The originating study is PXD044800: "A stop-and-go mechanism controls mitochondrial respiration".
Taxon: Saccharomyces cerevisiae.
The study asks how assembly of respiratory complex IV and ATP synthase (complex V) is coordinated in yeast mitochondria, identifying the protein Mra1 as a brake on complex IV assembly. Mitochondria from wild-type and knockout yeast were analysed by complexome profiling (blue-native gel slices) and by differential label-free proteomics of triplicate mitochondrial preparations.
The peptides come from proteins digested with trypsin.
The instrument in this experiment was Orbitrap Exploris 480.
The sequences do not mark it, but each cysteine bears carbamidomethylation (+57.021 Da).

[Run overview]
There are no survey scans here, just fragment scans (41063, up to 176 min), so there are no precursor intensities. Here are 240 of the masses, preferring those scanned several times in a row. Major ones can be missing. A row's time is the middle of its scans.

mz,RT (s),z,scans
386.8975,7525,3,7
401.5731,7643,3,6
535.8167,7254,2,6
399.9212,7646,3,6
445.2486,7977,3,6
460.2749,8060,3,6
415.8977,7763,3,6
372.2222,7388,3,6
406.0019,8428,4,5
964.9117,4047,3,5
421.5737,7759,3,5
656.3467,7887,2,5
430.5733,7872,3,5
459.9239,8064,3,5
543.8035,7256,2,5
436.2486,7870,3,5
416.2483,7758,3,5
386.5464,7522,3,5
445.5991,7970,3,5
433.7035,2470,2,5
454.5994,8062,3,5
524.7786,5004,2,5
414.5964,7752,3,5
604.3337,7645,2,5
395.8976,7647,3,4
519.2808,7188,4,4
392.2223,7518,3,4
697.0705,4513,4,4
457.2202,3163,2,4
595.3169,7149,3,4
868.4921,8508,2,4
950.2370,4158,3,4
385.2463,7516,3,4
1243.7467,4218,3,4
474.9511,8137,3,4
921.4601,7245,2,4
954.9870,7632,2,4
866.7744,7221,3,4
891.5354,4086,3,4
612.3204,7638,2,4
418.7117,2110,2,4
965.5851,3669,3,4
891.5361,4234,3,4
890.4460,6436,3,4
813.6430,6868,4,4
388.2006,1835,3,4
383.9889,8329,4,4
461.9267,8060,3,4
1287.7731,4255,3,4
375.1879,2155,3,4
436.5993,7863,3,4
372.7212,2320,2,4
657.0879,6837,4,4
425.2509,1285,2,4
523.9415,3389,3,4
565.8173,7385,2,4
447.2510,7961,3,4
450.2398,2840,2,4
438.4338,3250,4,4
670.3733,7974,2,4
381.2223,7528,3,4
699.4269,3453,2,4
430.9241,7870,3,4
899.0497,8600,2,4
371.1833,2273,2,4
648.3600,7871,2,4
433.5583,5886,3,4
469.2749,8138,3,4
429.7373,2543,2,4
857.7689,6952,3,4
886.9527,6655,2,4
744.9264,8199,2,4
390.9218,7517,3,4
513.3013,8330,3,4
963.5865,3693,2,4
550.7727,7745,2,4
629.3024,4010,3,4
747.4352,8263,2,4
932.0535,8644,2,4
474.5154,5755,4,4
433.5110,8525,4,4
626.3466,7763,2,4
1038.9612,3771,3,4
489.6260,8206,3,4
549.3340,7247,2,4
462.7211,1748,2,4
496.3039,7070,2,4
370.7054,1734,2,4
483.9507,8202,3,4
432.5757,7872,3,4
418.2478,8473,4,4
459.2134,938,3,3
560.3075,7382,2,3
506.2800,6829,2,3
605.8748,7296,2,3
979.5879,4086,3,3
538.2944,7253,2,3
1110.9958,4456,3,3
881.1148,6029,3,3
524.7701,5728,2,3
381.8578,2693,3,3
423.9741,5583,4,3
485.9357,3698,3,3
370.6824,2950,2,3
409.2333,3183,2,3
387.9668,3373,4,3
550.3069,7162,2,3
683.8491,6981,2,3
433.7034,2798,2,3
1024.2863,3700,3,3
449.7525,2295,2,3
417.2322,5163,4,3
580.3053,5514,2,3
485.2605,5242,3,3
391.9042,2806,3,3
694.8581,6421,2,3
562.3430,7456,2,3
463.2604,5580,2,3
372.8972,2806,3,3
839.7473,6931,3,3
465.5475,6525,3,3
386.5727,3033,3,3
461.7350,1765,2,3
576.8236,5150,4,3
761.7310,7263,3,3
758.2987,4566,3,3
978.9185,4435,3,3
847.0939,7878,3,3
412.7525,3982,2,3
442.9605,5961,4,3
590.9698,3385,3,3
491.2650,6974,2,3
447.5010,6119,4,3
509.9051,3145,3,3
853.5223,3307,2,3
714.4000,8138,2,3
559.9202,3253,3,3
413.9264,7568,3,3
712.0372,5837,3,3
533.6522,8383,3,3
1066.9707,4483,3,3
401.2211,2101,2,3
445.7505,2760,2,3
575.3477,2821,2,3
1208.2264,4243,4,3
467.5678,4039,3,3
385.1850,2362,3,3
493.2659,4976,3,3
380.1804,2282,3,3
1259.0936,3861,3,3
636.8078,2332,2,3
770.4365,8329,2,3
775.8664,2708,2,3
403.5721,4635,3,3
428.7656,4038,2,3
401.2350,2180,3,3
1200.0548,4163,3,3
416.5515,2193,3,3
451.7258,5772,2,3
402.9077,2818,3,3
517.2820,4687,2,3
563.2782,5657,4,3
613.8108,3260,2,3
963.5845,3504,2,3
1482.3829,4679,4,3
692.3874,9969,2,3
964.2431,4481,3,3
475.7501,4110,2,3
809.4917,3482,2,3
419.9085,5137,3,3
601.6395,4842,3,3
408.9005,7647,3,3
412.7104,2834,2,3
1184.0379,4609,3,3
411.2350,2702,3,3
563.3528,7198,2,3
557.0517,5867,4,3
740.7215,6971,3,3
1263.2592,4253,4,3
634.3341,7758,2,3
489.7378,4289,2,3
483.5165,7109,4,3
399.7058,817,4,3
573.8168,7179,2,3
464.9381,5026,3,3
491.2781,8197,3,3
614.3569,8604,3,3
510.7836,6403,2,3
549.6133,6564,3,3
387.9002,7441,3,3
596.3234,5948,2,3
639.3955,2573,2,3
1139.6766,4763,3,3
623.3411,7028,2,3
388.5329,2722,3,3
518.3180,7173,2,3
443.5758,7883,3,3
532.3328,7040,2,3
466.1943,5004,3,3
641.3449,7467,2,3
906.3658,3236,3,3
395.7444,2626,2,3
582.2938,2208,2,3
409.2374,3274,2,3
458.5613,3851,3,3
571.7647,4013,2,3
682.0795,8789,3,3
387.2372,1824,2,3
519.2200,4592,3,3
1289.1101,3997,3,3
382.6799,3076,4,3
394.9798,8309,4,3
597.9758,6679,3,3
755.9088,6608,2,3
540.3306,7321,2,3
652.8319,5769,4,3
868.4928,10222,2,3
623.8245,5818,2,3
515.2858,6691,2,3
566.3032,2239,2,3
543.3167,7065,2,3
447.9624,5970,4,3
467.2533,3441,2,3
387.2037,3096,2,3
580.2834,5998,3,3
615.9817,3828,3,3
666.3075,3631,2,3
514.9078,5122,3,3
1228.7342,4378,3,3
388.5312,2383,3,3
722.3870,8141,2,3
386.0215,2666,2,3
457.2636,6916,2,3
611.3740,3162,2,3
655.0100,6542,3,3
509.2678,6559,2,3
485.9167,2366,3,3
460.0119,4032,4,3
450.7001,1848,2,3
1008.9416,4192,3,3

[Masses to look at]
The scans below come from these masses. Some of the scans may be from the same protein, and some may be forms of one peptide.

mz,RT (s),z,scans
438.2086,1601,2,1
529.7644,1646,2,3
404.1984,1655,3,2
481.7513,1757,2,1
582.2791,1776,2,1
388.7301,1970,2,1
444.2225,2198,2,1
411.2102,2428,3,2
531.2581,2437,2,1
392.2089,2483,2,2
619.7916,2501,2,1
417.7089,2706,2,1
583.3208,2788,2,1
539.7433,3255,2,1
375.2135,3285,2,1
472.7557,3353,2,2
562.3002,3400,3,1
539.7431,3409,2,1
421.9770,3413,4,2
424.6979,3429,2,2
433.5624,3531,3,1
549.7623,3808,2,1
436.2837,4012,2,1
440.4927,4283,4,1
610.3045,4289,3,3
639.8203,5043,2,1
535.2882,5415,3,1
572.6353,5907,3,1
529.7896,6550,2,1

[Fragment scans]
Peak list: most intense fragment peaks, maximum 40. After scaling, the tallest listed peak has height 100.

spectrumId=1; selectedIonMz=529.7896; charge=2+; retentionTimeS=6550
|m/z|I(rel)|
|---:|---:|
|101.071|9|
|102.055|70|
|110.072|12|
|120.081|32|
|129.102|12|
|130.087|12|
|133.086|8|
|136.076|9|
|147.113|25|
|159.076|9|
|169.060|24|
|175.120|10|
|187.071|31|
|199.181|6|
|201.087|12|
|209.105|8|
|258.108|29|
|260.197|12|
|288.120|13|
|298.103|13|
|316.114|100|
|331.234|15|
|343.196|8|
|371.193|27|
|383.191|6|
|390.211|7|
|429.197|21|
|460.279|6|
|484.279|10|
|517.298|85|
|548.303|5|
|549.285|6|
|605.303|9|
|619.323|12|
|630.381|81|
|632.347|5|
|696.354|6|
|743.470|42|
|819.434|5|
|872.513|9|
Call: [+27.9949]-SAELIGEAIK
Probability: 85%
Runners-up: anything else (confidence 15%)
Source protein: Prohibitin-2 (PHB2, P50085)
Peak assignments: {"y1 +K": 147.113, "y2 +I": 260.197, "y3 +A": 331.234, "y4 +E": 460.279, "y5 +G": 517.298, "y6 +I": 630.381, "y7 +L": 743.470, "y8 +E": 872.513, "b2 +[+27.9949]-SA": 187.071, "b3 +E": 316.114, "b4 +L": 429.197, "y1-H2O": 129.102, "y1-NH3": 130.087, "b2-H2O": 169.060, "b3-H2O": 298.103, "a2": 159.076, "a3": 288.120, "int. AE": 201.087, "int. GEA": 258.108, "int. IGEA": 371.193, "immonium E": 102.055}

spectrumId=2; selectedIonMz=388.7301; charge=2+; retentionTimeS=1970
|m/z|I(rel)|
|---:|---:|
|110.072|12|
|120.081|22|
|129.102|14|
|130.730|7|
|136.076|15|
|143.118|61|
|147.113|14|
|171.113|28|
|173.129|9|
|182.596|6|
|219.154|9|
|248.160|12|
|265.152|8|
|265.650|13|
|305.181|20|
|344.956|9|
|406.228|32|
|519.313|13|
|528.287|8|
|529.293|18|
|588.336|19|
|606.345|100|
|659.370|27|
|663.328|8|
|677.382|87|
Call: VASLTGTK
Probability: 99%
Source protein: Prohibitin-2 (PHB2, P50085)
Peak assignments: {"y1 +K": 147.113, "y2 +T": 248.160, "y3 +G": 305.181, "y4 +T": 406.228, "y5 +L": 519.313, "y6 +S": 606.345, "y7 +A": 677.382, "b2 +VA": 171.113, "b6": 529.293, "y1-H2O": 129.102, "y6-H2O": 588.336, "y7-H2O": 659.370, "a2": 143.118}

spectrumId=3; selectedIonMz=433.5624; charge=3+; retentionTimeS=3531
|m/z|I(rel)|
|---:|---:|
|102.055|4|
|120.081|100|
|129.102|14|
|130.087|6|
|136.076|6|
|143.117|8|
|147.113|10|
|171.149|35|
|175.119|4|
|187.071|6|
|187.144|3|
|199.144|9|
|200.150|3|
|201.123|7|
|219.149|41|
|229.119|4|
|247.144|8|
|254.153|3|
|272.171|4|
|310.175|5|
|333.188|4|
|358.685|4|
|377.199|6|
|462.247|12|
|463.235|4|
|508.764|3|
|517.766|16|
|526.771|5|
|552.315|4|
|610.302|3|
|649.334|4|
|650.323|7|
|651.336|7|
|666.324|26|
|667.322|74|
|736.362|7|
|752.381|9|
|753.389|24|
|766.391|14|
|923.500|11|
Call: FVEGLSNNKYK
Probability: 99%
Source protein: Respiratory supercomplex factor 2, mitochondrial (RCF2, P53721)
Peak assignments: {"y1 +K": 147.113, "y2 +Y": 310.175, "y4 +NK": 552.315, "y6 +SN": 753.389, "y6(2+)": 377.199, "y8 +GL": 923.500, "y8(2+)": 462.247, "y9(2+) +E": 526.771, "b2 +FV": 247.144, "y1-H2O": 129.102, "y1-NH3": 130.087, "y5-NH3": 649.334, "y6-NH3": 736.362, "y9-H2O(2+)": 517.766, "a2": 219.149, "int. EG": 187.071, "int. LS": 201.123, "int. VE": 229.119, "immonium E": 102.055, "immonium F": 120.081, "immonium Y": 136.076}

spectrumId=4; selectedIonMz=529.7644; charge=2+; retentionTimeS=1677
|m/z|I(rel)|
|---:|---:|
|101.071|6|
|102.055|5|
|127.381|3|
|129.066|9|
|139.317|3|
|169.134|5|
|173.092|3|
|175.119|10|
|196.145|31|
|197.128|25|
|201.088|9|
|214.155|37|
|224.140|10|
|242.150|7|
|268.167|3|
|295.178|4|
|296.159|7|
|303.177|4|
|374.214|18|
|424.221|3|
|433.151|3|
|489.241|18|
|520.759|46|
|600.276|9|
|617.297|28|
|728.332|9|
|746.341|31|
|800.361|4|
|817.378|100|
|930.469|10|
Call: QIAQ[+0.9840]QDAQR
Probability: 98%
Source protein: Prohibitin-2 (PHB2, P50085)
Peak assignments: {"y1 +R": 175.119, "y2 +Q": 303.177, "y3 +A": 374.214, "y4 +D": 489.241, "y5 +Q": 617.297, "y6 +Q[+0.9840]": 746.341, "y7 +A": 817.378, "y8 +I": 930.469, "b2 +QI": 242.150, "y5-NH3": 600.276, "y6-H2O": 728.332, "b2-H2O": 224.140, "b3-H2O": 295.178, "b3-NH3": 296.159, "b4-H2O": 424.221, "a1": 101.071, "a2": 214.155, "parent-H2O(2+)": 520.759, "int. AQ[+0.9840]-CO": 173.092, "int. AQ[+0.9840]": 201.088}

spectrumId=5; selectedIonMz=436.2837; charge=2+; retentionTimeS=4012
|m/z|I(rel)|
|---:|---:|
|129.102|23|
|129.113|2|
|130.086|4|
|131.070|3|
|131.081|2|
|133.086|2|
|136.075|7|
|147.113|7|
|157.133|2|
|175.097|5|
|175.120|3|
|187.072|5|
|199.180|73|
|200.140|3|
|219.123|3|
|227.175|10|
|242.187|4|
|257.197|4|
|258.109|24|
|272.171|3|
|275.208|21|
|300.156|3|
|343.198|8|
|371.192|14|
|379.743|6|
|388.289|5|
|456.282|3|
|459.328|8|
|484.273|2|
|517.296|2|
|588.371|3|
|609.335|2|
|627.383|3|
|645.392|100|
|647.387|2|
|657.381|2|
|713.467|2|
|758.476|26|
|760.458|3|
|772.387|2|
Call: LIGEAIKK
Probability: 99%
Source protein: Prohibitin-2 (PHB2, P50085)
Peak assignments: {"y1 +K": 147.113, "y2 +K": 275.208, "y3 +I": 388.289, "y4 +A": 459.328, "y5 +E": 588.371, "y6 +G": 645.392, "y7 +I": 758.476, "y7(2+)": 379.743, "b2 +LI": 227.175, "b5 +GEA": 484.273, "y1-H2O": 129.102, "y1-NH3": 130.086, "y2-H2O": 257.197, "y6-H2O": 627.383, "a2": 199.180, "a5": 456.282, "int. GE": 187.072, "int. IK": 242.187, "int. GEA": 258.109, "int. IGE": 300.156, "int. IGEA": 371.192}

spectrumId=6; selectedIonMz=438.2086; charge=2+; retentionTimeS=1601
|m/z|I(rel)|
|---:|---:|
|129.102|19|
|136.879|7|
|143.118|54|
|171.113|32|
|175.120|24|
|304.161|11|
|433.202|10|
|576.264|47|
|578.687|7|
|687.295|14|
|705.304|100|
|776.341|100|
Call: VAEE[+14.0157]EER
Probability: 85%
Runners-up: anything else (confidence 15%)
Source protein: Respiratory supercomplex factor 2, mitochondrial (RCF2, P53721)
Peak assignments: {"y1 +R": 175.120, "y2 +E": 304.161, "y3 +E": 433.202, "y4 +E[+14.0157]": 576.264, "y5 +E": 705.304, "y6 +A": 776.341, "b2 +VA": 171.113, "y5-H2O": 687.295, "a2": 143.118}

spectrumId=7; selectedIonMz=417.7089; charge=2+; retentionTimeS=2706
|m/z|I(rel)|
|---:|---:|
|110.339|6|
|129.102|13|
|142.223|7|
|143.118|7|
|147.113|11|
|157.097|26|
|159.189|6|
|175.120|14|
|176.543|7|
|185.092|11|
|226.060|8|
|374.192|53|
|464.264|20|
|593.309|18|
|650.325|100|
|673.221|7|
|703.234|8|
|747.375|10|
Call: SPGE[+14.0157]FQR
Probability: 85%
Runners-up: anything else (confidence 15%)
Source protein: Prohibitin-2 (PHB2, P50085)
Peak assignments: {"y1 +R": 175.120, "y4 +E[+14.0157]FQ": 593.309, "y5 +G": 650.325, "y6 +P": 747.375, "y6(2+)": 374.192, "b2 +SP": 185.092, "a2": 157.097}

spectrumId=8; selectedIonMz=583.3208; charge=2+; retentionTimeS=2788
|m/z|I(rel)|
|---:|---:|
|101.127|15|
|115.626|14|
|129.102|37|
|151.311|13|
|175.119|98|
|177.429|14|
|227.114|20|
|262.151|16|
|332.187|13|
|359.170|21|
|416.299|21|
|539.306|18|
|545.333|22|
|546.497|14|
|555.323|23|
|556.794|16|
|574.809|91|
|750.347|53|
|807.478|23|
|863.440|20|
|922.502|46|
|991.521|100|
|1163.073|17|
Call: SRDYVELKR
Probability: 99%
Source protein: Prohibitin-2 (PHB2, P50085)
Peak assignments: {"y1 +R": 175.119, "y3 +LK": 416.299, "y4 +E": 545.333, "y6 +YV": 807.478, "y7 +D": 922.502, "b3 +SRD": 359.170, "b6 +YVE": 750.347, "b7 +L": 863.440, "b8 +K": 991.521, "b2-NH3": 227.114, "parent-NH3(2+)": 574.809}

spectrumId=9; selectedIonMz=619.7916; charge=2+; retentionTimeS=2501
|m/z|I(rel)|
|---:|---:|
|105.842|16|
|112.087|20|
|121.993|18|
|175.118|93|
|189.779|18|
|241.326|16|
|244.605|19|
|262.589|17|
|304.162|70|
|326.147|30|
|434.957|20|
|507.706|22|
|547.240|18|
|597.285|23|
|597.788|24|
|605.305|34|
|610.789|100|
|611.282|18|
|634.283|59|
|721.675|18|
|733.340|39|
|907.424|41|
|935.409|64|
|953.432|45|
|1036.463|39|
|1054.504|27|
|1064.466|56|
Call: [+27.9949]-RTGYVSNEER
Probability: 90%
Source protein: Respiratory supercomplex factor 2, mitochondrial (RCF2, P53721)
Peak assignments: {"y1 +R": 175.118, "y2 +E": 304.162, "y4 +NE": 547.240, "y5 +S": 634.283, "y6 +V": 733.340, "y8 +GY": 953.432, "b5": 605.305, "b8 +SNE": 935.409, "b9 +E": 1064.466, "y9-H2O": 1036.463, "b3-NH3": 326.147, "a8": 907.424, "parent-H2O(2+)": 610.789, "parent-NH3(2+)": 611.282, "immonium R-NH3": 112.087}

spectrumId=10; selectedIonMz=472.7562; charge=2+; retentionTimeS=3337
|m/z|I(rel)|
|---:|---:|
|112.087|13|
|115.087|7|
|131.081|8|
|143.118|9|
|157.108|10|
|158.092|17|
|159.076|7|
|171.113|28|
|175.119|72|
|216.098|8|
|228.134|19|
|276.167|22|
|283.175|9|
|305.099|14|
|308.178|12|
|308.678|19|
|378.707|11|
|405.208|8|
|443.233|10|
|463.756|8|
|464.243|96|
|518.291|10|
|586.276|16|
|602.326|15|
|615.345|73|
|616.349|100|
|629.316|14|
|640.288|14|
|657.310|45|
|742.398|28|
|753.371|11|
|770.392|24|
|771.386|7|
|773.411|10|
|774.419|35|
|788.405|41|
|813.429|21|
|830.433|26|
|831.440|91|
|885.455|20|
Call: RWENALR
Probability: 99%
Source protein: Respiratory supercomplex factor 2, mitochondrial (RCF2, P53721)
Peak assignments: {"y1 +R": 175.119, "y5": 602.326, "y6 +W": 788.405, "b4": 586.276, "b5 +A": 657.310, "b6 +L": 770.392, "y1-H2O": 157.108, "y1-NH3": 158.092, "b5-NH3": 640.288, "b6-NH3": 753.371, "a5": 629.316, "a6": 742.398, "parent-H2O(2+)": 463.756, "parent-NH3(2+)": 464.243, "immonium R-NH3": 112.087}
Likely co-fragmented peptide: LGGTPLETR, 2+, precursor 472.26. Ions: b2 171.113, b3 228.134, y2 276.167, y3 405.208, y4 518.291, y5 615.345, y7 773.411, y8 830.433

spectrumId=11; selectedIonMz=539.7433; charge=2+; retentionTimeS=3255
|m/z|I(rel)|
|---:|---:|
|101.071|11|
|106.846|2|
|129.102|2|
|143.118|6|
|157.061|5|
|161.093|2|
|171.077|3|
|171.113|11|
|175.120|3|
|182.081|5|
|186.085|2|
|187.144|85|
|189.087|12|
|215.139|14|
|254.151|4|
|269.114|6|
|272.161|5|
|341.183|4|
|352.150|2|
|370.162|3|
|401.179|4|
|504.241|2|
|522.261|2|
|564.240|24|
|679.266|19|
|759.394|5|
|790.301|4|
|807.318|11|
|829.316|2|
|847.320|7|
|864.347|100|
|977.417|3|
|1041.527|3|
Call: TLGQDYD[-18.0106]ER
Probability: 60%
Runners-up: TLGQDYDE[-18.0106]R (confidence 30%)
Source protein: Prohibitin-2 (PHB2, P50085)
Peak assignments (best match): {"y1 +R": 175.120, "y3 +D[-18.0106]E": 401.179, "y4 +Y": 564.240, "y5 +D": 679.266, "y6 +Q": 807.318, "y7 +G": 864.347, "b2 +TL": 215.139, "b3 +G": 272.161, "y6-NH3": 790.301, "y7-NH3": 847.320, "b3-H2O": 254.151, "a2": 187.144, "int. LG-CO": 143.118, "int. LG": 171.113, "int. GQ": 186.085, "immonium Q": 101.071}

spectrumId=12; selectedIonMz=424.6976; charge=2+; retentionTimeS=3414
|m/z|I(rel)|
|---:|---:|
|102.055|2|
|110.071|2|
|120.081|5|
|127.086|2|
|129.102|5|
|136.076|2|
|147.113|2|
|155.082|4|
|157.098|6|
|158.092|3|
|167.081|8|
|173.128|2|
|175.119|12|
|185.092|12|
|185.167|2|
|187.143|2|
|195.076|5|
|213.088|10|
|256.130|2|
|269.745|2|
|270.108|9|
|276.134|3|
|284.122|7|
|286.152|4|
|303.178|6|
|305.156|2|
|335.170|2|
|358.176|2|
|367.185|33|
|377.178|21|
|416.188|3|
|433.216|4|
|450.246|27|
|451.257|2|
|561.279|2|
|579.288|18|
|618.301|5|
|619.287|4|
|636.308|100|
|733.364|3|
Call: [+27.9949]-SPGEFQR
Probability: 85%
Runners-up: anything else (confidence 15%)
Source protein: Prohibitin-2 (PHB2, P50085)
Peak assignments: {"y1 +R": 175.119, "y2 +Q": 303.178, "y3 +F": 450.246, "y4 +E": 579.288, "y5 +G": 636.308, "y6 +P": 733.364, "y6(2+)": 367.185, "b2 +[+27.9949]-SP": 213.088, "b3 +G": 270.108, "y1-NH3": 158.092, "y2-NH3": 286.152, "y3-NH3": 433.216, "y4-H2O": 561.279, "y5-H2O": 618.301, "y5-NH3": 619.287, "y6-H2O(2+)": 358.176, "b2-H2O": 195.076, "a2": 185.092, "parent-NH3(2+)": 416.188, "int. PG-CO": 127.086, "int. PG": 155.082, "int. FQ": 276.134, "int. PGE": 284.122, "immonium E": 102.055, "immonium F": 120.081}

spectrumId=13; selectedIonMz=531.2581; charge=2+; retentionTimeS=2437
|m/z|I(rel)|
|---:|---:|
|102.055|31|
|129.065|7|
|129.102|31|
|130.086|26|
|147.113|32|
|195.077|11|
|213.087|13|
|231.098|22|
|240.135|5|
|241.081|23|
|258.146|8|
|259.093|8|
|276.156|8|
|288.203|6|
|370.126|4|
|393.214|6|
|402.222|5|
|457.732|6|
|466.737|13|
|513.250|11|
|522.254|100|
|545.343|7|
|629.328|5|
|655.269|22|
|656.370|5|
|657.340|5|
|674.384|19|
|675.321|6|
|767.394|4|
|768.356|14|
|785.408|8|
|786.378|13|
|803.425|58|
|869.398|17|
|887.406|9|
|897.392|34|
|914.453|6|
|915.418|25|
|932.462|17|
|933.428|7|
Call: EEEERLEK
Probability: 99%
Source protein: Respiratory supercomplex factor 2, mitochondrial (RCF2, P53721) (or a close relative)
Peak assignments: {"y1 +K": 147.113, "y2 +E": 276.156, "y4 +RL": 545.343, "y5 +E": 674.384, "y6 +E": 803.425, "y6(2+)": 402.222, "y7 +E": 932.462, "y7(2+)": 466.737, "b2 +EE": 259.093, "b7": 915.418, "y1-H2O": 129.102, "y1-NH3": 130.086, "y2-H2O": 258.146, "y5-H2O": 656.370, "y6-H2O": 785.408, "y6-H2O(2+)": 393.214, "y7-H2O": 914.453, "y7-H2O(2+)": 457.732, "b2-H2O": 241.081, "b3-H2O": 370.126, "b5-H2O": 655.269, "b6-H2O": 768.356, "b7-H2O": 897.392, "a1": 102.055, "a2": 231.098, "a7": 887.406, "parent-H2O(2+)": 522.254}

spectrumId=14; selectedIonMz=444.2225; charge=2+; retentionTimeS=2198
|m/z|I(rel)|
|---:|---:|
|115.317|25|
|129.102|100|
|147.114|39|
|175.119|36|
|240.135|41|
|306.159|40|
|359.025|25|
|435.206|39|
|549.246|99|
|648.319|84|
Call: [-17.0265]-QKVNEMR
Probability: 99%
Source protein: Respiratory supercomplex factor 2, mitochondrial (RCF2, P53721)
Peak assignments: {"y1 +R": 175.119, "y2 +M": 306.159, "y3 +E": 435.206, "y4 +N": 549.246, "y5 +V": 648.319, "b2 +[-17.0265]-QK": 240.135}

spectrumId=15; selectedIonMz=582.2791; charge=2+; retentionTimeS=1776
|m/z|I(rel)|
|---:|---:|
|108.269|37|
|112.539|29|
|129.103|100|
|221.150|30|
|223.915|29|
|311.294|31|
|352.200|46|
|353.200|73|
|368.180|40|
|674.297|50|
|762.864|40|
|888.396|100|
Call: FKVDHCTEK
Probability: 90%
Source protein: Mitochondrial genome maintenance protein MGM101 (MGM101, P32787)
Peak assignments: {"y5": 674.297, "b7": 888.396, "y1-H2O": 129.103}

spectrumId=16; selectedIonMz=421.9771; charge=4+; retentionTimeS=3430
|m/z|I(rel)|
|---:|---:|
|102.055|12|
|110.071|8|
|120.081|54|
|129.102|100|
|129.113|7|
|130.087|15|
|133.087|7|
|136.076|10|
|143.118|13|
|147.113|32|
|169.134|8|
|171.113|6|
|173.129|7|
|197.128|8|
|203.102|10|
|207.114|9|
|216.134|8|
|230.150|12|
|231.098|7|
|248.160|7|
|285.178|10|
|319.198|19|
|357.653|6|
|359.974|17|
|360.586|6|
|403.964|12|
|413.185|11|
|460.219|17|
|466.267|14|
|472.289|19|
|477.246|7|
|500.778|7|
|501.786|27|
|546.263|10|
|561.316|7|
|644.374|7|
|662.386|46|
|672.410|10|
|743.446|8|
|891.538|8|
Call: KSFNSTETKPVFATK
Probability: 99%
Source protein: Mitochondrial genome maintenance protein MGM101 (MGM101, P32787)
Peak assignments: {"y1 +K": 147.113, "y2 +T": 248.160, "y3 +A": 319.198, "y4 +F": 466.267, "y6 +PV": 662.386, "y8 +TK": 891.538, "y10(2+) +TE": 561.316, "b2 +KS": 216.134, "b4 +FN": 477.246, "y1-H2O": 129.102, "y1-NH3": 130.087, "y2-H2O": 230.150, "y6-H2O": 644.374, "y9-H2O(2+)": 501.786, "b4-NH3": 460.219, "b5-H2O": 546.263, "int. PV-CO": 169.134, "int. PV": 197.128, "int. TE-CO": 203.102, "int. TE": 231.098, "int. KPVF": 472.289, "immonium E": 102.055, "immonium F": 120.081}

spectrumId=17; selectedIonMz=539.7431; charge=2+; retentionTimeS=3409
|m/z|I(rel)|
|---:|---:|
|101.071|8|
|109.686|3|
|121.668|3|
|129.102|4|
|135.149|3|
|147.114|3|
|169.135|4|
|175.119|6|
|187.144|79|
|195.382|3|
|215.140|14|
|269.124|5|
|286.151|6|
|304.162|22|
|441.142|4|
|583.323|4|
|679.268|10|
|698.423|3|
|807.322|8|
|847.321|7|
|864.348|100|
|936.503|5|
Call: TLGQD[-18.0106]YDER
Probability: 40%
Runners-up: TLGQDYD[-18.0106]ER (confidence 40%); TLGQDYDE[-18.0106]R (confidence 5%)
Source protein: Prohibitin-2 (PHB2, P50085)
Peak assignments (best match): {"y1 +R": 175.119, "y2 +E": 304.162, "y5 +D[-18.0106]YD": 679.268, "y6 +Q": 807.322, "y7 +G": 864.348, "b2 +TL": 215.140, "y2-H2O": 286.151, "y7-NH3": 847.321, "a2": 187.144, "immonium Q": 101.071}

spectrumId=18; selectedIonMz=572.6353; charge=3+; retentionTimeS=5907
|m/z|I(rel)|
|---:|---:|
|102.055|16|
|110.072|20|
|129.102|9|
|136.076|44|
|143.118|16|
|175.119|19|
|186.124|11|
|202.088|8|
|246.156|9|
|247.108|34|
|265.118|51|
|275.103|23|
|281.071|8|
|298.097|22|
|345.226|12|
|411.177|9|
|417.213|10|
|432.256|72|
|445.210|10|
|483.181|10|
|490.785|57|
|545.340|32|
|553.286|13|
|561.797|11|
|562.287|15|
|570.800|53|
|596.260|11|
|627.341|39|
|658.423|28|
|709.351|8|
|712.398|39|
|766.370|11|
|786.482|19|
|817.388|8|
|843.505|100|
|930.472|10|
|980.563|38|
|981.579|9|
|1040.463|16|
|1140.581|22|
Call: EYGLICHGQLISVAR
Probability: 99%
Source protein: Mitochondrial genome maintenance protein MGM101 (MGM101, P32787)
Peak assignments: {"y1 +R": 175.119, "y2 +A": 246.156, "y3 +V": 345.226, "y4 +S": 432.256, "y5 +I": 545.340, "y6 +L": 658.423, "y7 +Q": 786.482, "y8 +G": 843.505, "y9 +H": 980.563, "y9(2+)": 490.785, "y10(2+) +C": 570.800, "y11(2+) +I": 627.341, "y13(2+) +GL": 712.398, "y10-H2O(2+)": 561.797, "y10-NH3(2+)": 562.287, "b2-H2O": 275.103, "b4-H2O": 445.210, "b9-H2O": 1040.463, "a1": 102.055, "a2": 265.118, "int. CH": 298.097, "int. ICH": 411.177, "immonium H": 110.072, "immonium Y": 136.076}

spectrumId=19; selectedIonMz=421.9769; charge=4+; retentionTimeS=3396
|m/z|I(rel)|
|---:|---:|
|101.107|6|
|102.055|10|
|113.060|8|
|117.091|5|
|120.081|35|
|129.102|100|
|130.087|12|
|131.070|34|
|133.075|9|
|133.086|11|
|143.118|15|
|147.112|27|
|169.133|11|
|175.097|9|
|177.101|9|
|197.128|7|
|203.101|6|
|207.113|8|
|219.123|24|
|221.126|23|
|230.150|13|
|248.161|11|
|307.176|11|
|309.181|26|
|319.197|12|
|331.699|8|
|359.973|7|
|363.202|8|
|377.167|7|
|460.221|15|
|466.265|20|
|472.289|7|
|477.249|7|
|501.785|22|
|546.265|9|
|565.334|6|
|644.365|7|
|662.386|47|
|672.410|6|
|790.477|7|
The same precursor as scan 16. The peaks in common include that scan's b4, y1, y2, y3, y4 and y6.
Call: KSFNSTETKPVFATK
Probability: 99%
Source protein: Mitochondrial genome maintenance protein MGM101 (MGM101, P32787)
Peak assignments: {"y1 +K": 147.112, "y2 +T": 248.161, "y3 +A": 319.197, "y4 +F": 466.265, "y5 +V": 565.334, "y6 +P": 662.386, "y6(2+)": 331.699, "y7 +K": 790.477, "b3 +KSF": 363.202, "b4 +N": 477.249, "y1-H2O": 129.102, "y1-NH3": 130.087, "y2-H2O": 230.150, "y9-H2O(2+)": 501.785, "b4-NH3": 460.221, "b5-H2O": 546.265, "a1": 101.107, "int. PV-CO": 169.133, "int. PV": 197.128, "int. KPVF": 472.289, "immonium E": 102.055, "immonium F": 120.081}

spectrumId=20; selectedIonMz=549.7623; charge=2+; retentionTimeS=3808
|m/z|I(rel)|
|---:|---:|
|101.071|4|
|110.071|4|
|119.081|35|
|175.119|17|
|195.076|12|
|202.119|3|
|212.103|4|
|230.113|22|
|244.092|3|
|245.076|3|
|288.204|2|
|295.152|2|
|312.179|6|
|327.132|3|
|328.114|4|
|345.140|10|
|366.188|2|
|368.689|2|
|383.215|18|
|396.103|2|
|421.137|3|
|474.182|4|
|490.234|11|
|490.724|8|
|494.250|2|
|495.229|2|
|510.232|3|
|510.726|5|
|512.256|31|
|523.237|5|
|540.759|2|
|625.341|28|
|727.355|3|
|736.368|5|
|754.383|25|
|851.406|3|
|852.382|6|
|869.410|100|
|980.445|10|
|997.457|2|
Call: TQDEIEAHR
Probability: 99%
Source protein: Respiratory supercomplex factor 2, mitochondrial (RCF2, P53721)
Peak assignments: {"y1 +R": 175.119, "y2 +H": 312.179, "y3 +A": 383.215, "y4 +E": 512.256, "y5 +I": 625.341, "y6 +E": 754.383, "y7 +D": 869.410, "b2 +TQ": 230.113, "b3 +D": 345.140, "b4 +E": 474.182, "y2-NH3": 295.152, "y3-NH3": 366.188, "y4-H2O": 494.250, "y4-NH3": 495.229, "y6-H2O": 736.368, "y6-H2O(2+)": 368.689, "y7-H2O": 851.406, "y7-NH3": 852.382, "y8-NH3": 980.445, "y8-H2O(2+)": 490.234, "y8-NH3(2+)": 490.724, "b2-H2O": 212.103, "b3-H2O": 327.132, "b3-NH3": 328.114, "a2": 202.119, "parent-H2O(2+)": 540.759, "int. QD": 244.092, "int. DE": 245.076, "immonium Q": 101.071, "immonium H": 110.071}

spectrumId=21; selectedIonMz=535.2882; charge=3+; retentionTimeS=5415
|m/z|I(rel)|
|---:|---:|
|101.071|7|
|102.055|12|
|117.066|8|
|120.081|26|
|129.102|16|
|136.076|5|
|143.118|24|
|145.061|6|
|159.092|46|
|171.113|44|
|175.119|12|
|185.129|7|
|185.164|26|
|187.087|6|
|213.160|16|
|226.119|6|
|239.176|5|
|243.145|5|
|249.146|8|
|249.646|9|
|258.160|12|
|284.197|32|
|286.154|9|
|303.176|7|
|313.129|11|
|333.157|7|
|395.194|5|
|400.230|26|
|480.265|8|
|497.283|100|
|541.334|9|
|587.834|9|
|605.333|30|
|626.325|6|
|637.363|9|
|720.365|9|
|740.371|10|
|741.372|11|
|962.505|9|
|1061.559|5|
Call: GSWVIVNKDPIM[+15.9949]TK
Probability: 99%
Source protein: Respiratory supercomplex factor 2, mitochondrial (RCF2, P53721)
Peak assignments: {"y3 +M[+15.9949]TK": 395.194, "y5 +PI": 605.333, "y5(2+)": 303.176, "y6 +D": 720.365, "y8 +NK": 962.505, "y9 +V": 1061.559, "y10(2+) +I": 587.834, "y11(2+) +V": 637.363, "b2 +GS": 145.061, "y1-H2O": 129.102, "y5-CH4SO": 541.334, "b3-H2O": 313.129, "a2": 117.066, "immonium W": 159.092}

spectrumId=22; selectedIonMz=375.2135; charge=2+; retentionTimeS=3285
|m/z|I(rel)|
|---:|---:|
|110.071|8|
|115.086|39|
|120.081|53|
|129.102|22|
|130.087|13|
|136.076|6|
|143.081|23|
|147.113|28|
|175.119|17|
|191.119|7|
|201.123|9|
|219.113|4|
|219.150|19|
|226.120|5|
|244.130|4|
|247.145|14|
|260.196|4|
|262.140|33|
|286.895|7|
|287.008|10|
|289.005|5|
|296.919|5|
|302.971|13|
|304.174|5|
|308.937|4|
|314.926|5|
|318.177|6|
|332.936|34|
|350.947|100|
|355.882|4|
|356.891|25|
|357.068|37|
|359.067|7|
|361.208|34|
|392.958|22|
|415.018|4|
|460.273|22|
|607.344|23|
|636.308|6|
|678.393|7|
Call: AAFVVDK
Probability: 99%
Source protein: Prohibitin-2 (PHB2, P50085)
Peak assignments: {"y1 +K": 147.113, "y2 +D": 262.140, "y3 +V": 361.208, "y4 +V": 460.273, "y5 +F": 607.344, "y5(2+)": 304.174, "b2 +AA": 143.081, "y1-H2O": 129.102, "y1-NH3": 130.087, "y2-H2O": 244.130, "a2": 115.086, "int. AF-CO": 191.119, "int. AF": 219.113, "int. FV-CO": 219.150, "int. FV": 247.145, "immonium F": 120.081}

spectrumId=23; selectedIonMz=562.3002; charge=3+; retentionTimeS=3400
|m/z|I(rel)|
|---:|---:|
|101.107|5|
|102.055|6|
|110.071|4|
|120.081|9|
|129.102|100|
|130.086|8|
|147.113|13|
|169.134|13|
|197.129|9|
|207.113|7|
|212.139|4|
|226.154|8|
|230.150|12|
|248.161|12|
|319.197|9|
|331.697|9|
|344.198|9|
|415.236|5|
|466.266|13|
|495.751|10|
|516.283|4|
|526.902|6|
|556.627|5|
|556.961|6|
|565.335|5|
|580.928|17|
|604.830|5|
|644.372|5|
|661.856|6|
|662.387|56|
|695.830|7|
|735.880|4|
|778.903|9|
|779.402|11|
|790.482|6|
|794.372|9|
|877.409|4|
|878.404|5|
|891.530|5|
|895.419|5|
Same neutral mass as scan 19, at another charge and at about the same time. Recurring here: scan 19's y1, y2, y3, y4, y5, y6, y6(2+) and y7.
Call: KSFNSTETKPVFATK
Probability: 99%
Source protein: Mitochondrial genome maintenance protein MGM101 (MGM101, P32787)
Peak assignments: {"y1 +K": 147.113, "y2 +T": 248.161, "y3 +A": 319.197, "y4 +F": 466.266, "y5 +V": 565.335, "y6 +P": 662.387, "y6(2+)": 331.697, "y7 +K": 790.482, "y8 +T": 891.530, "y11(2+) +STE": 604.830, "y12(2+) +N": 661.856, "y14(2+) +SF": 778.903, "b7": 794.372, "b8 +T": 895.419, "y1-H2O": 129.102, "y1-NH3": 130.086, "y2-H2O": 230.150, "y6-H2O": 644.372, "b8-H2O": 877.409, "a1": 101.107, "parent-NH3(3+)": 556.627, "int. PV-CO": 169.134, "int. PV": 197.129, "int. KP": 226.154, "int. PVF": 344.198, "int. PVFA": 415.236, "int. PVFAT": 516.283, "immonium E": 102.055, "immonium F": 120.081, "parent-NH3(3+) isotope": 556.961, "y14(2+) isotope": 779.402}

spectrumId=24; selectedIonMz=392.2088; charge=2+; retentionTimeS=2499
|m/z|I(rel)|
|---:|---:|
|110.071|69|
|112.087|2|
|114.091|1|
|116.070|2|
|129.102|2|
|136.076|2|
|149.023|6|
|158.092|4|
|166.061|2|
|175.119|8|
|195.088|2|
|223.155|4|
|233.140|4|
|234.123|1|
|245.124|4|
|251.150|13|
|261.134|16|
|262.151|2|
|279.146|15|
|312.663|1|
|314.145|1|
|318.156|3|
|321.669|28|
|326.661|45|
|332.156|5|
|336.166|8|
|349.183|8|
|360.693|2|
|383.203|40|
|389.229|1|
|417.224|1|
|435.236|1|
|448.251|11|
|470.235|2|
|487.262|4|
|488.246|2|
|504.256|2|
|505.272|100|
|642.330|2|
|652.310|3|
Call: [+27.9949]-IHGVSSR
Probability: 85%
Runners-up: anything else (confidence 15%)
Source protein: Prohibitin-2 (PHB2, P50085)
Peak assignments: {"y1 +R": 175.119, "y2 +S": 262.151, "y3 +S": 349.183, "y4 +V": 448.251, "y5 +G": 505.272, "y6 +H": 642.330, "y6(2+)": 321.669, "b2 +[+27.9949]-IH": 279.146, "b3 +G": 336.166, "b4 +V": 435.236, "y1-NH3": 158.092, "y2-NH3": 245.124, "y3-NH3": 332.156, "y5-H2O": 487.262, "y5-NH3": 488.246, "y6-H2O(2+)": 312.663, "b2-H2O": 261.134, "b3-H2O": 318.156, "b4-H2O": 417.224, "b5-H2O": 504.256, "a1": 114.091, "a2": 251.150, "parent-H2O(2+)": 383.203, "int. HG": 195.088, "immonium H": 110.071, "immonium R-NH3": 112.087}

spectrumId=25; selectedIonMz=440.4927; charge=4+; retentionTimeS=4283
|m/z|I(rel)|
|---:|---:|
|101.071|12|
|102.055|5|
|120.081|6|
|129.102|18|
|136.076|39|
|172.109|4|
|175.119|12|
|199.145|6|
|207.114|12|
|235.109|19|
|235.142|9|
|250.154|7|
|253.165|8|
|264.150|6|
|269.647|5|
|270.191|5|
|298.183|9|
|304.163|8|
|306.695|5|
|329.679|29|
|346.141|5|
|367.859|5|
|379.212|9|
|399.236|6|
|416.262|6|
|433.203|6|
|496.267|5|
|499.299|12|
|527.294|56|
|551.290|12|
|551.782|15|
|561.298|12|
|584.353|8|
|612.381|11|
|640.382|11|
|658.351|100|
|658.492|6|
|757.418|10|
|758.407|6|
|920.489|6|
Call: IREQIQAYVPKEER
Probability: 99%
Source protein: Protein SCO2, mitochondrial (SCO2, P38072)
Peak assignments: {"y1 +R": 175.119, "y2 +E": 304.163, "y3 +E": 433.203, "y4 +K": 561.298, "y5 +P": 658.351, "y5(2+)": 329.679, "y6 +V": 757.418, "y6(2+)": 379.212, "y7 +Y": 920.489, "y8(2+) +A": 496.267, "b2 +IR": 270.191, "b3 +E": 399.236, "b4 +Q": 527.294, "b4(2+)": 264.150, "b5 +I": 640.382, "y9-H2O(2+)": 551.290, "y9-NH3(2+)": 551.782, "b2-NH3": 253.165, "a4": 499.299, "a5": 612.381, "int. AY-CO": 207.114, "int. AY": 235.109, "immonium Q": 101.071, "immonium E": 102.055, "immonium Y": 136.076}

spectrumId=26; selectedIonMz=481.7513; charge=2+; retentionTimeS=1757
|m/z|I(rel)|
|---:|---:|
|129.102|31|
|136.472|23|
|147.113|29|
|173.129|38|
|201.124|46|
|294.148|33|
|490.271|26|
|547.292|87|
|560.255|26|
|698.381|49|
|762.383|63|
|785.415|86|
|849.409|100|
Call: ISSQGPVM[+15.9949]K
Probability: 99%
Source protein: Probable quinone oxidoreductase (ZTA1, P38230)
Peak assignments: {"y1 +K": 147.113, "y2 +M[+15.9949]": 294.148, "y4 +PV": 490.271, "y5 +G": 547.292, "y7 +SQ": 762.383, "y8 +S": 849.409, "b2 +IS": 201.124, "y1-H2O": 129.102, "y7-CH4SO": 698.381, "y8-CH4SO": 785.415, "a2": 173.129}

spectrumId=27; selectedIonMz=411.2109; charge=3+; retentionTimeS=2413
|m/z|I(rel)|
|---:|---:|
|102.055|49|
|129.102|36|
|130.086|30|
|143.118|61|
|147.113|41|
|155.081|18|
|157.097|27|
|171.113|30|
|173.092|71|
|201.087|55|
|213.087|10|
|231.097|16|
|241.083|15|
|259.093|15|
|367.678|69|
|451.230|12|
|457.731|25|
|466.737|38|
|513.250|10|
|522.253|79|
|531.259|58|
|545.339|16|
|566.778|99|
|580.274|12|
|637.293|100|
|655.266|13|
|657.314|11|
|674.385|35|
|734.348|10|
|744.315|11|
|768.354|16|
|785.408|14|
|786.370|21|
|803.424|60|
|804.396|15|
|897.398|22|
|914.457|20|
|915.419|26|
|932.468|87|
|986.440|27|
Against scan 13, the neutral mass is about 170.11 Da heavier. Recurring here: that scan's y1, y4, y5, y6, y7 and y7(2+).
Call: VAEEEERLEK
Probability: 99%
Source protein: Respiratory supercomplex factor 2, mitochondrial (RCF2, P53721)
Peak assignments: {"y1 +K": 147.113, "y4 +RLE": 545.339, "y5 +E": 674.385, "y6 +E": 803.424, "y7 +E": 932.468, "y7(2+)": 466.737, "y8(2+) +E": 531.259, "y9(2+) +A": 566.778, "b2 +VA": 171.113, "y1-H2O": 129.102, "y1-NH3": 130.086, "y6-H2O": 785.408, "y7-H2O": 914.457, "y7-H2O(2+)": 457.731, "y8-H2O(2+)": 522.253, "a2": 143.118, "int. AE-CO": 173.092, "int. AE": 201.087, "int. EE-CO": 231.097, "int. EE-H2O": 241.083, "int. EE": 259.093, "immonium E": 102.055}

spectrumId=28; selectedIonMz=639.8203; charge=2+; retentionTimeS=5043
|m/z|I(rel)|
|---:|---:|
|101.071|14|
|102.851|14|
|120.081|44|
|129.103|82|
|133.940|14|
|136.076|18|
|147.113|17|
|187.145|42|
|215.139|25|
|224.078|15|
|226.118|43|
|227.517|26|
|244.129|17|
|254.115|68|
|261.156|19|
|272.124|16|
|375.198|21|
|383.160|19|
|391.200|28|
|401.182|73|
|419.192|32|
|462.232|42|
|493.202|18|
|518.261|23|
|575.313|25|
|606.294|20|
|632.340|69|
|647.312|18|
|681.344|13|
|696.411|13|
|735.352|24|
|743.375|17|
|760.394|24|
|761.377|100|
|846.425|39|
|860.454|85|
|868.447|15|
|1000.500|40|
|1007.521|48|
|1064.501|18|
Call: [+27.9949]-DKFVEGLSNNK
Probability: 85%
Runners-up: anything else (confidence 15%)
Source protein: Respiratory supercomplex factor 2, mitochondrial (RCF2, P53721)
Peak assignments: {"y1 +K": 147.113, "y2 +N": 261.156, "y3 +N": 375.198, "y4 +S": 462.232, "y5 +L": 575.313, "y6 +G": 632.340, "y7 +E": 761.377, "y8 +V": 860.454, "y9 +F": 1007.521, "b2 +[+27.9949]-DK": 272.124, "b3 +F": 419.192, "b4 +V": 518.261, "b5 +E": 647.312, "y1-H2O": 129.103, "y7-H2O": 743.375, "b2-H2O": 254.115, "b3-H2O": 401.182, "a2": 244.129, "a3": 391.200, "immonium F": 120.081}

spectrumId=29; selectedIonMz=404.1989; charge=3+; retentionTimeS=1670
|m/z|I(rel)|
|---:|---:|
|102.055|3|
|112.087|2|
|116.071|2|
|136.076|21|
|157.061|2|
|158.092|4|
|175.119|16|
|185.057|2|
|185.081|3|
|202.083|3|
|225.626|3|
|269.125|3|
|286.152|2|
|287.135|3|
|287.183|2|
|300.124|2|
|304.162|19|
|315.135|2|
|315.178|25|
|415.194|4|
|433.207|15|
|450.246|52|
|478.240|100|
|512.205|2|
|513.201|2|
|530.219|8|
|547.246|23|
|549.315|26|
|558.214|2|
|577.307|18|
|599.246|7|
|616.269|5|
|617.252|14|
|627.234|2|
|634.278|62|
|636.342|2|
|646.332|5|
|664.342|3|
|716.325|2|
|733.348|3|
Against scan 9, the neutral mass is about 27.99 Da lighter. Shared peaks include that scan's y1, y2, y4, y5 and y6. Shifted by that mass: that scan's b5 to 577.307.
Call: RTGYVSNEER
Probability: 99%
Source protein: Respiratory supercomplex factor 2, mitochondrial (RCF2, P53721)
Peak assignments: {"y1 +R": 175.119, "y2 +E": 304.162, "y3 +E": 433.207, "y4 +N": 547.246, "y5 +S": 634.278, "y6 +V": 733.348, "b3 +RTG": 315.178, "b3(2+)": 158.092, "b4 +Y": 478.240, "b5 +V": 577.307, "b6 +S": 664.342, "y2-H2O": 286.152, "y2-NH3": 287.135, "y3-H2O": 415.194, "y4-NH3": 530.219, "y5-H2O": 616.269, "y5-NH3": 617.252, "y6-NH3": 716.325, "b6-H2O": 646.332, "a3": 287.183, "a4": 450.246, "a5": 549.315, "a6": 636.342, "int. SN": 202.083, "immonium E": 102.055, "immonium R-NH3": 112.087, "immonium Y": 136.076}

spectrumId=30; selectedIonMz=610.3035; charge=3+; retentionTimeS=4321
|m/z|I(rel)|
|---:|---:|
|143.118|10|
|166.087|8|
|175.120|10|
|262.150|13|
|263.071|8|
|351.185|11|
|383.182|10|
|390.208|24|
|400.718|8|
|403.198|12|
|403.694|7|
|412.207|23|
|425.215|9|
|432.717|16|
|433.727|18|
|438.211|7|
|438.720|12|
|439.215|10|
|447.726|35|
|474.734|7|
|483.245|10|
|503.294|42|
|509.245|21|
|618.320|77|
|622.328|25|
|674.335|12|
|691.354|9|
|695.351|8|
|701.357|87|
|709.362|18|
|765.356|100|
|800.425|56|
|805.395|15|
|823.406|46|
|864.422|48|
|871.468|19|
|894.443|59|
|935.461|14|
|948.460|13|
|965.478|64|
Call: no reliable match

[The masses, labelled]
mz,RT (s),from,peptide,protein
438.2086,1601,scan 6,VAEE[+14.0157]EER,RCF2
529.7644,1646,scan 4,QIAQ[+0.9840]QDAQR,PHB2
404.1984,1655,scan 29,RTGYVSNEER,RCF2
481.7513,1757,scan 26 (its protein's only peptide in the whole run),ISSQGPVM[+15.9949]K,ZTA1 (rests on one peptide)
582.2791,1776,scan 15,FKVDHCTEK,MGM101
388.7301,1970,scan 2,VASLTGTK,PHB2
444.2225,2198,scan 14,[-17.0265]-QKVNEMR,RCF2
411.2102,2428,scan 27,VAEEEERLEK,RCF2
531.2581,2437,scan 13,EEEERLEK,RCF2 (or a close relative)
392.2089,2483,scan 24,[+27.9949]-IHGVSSR,PHB2
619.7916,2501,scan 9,[+27.9949]-RTGYVSNEER,RCF2
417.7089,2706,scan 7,SPGE[+14.0157]FQR,PHB2
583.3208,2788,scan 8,SRDYVELKR,PHB2
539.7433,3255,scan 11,TLGQDYD[-18.0106]ER (site uncertain),PHB2
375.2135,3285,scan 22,AAFVVDK,PHB2
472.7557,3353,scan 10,RWENALR,RCF2
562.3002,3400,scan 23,KSFNSTETKPVFATK,MGM101
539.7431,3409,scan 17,TLGQD[-18.0106]YDER (site uncertain),PHB2
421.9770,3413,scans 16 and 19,KSFNSTETKPVFATK,MGM101
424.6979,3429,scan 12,[+27.9949]-SPGEFQR,PHB2
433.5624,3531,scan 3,FVEGLSNNKYK,RCF2
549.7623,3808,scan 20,TQDEIEAHR,RCF2
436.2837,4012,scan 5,LIGEAIKK,PHB2
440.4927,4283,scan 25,IREQIQAYVPKEER,SCO2
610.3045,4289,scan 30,not assigned,-
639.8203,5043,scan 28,[+27.9949]-DKFVEGLSNNK,RCF2
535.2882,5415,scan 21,GSWVIVNKDPIM[+15.9949]TK,RCF2
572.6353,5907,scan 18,EYGLICHGQLISVAR,MGM101
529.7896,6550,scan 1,[+27.9949]-SAELIGEAIK,PHB2

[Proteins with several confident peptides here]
- Scans 1, 2, 4, 5, 7, 8, 11, 12, 17, 22 and 24: 9 peptides of Prohibitin-2 (PHB2, P50085). These scans cover residues 4-10, 73-79, 107-114, 140-148, 218-233 and 251-270 of its 310 residues.
- Scans 3, 6, 9, 10, 13, 14, 20, 21, 27, 28 and 29: 10 peptides of Respiratory supercomplex factor 2, mitochondrial (RCF2, P53721). These scans cover residues 5-13, 106-118, 130-143, 180-203 and 207-216 of its 224 residues. 1 of the peptides could also come from a close relative.
- Scans 15, 16, 18, 19 and 23: 3 peptides of Mitochondrial genome maintenance protein MGM101 (MGM101, P32787). These scans cover residues 39-53, 176-190 and 235-243 of its 269 residues.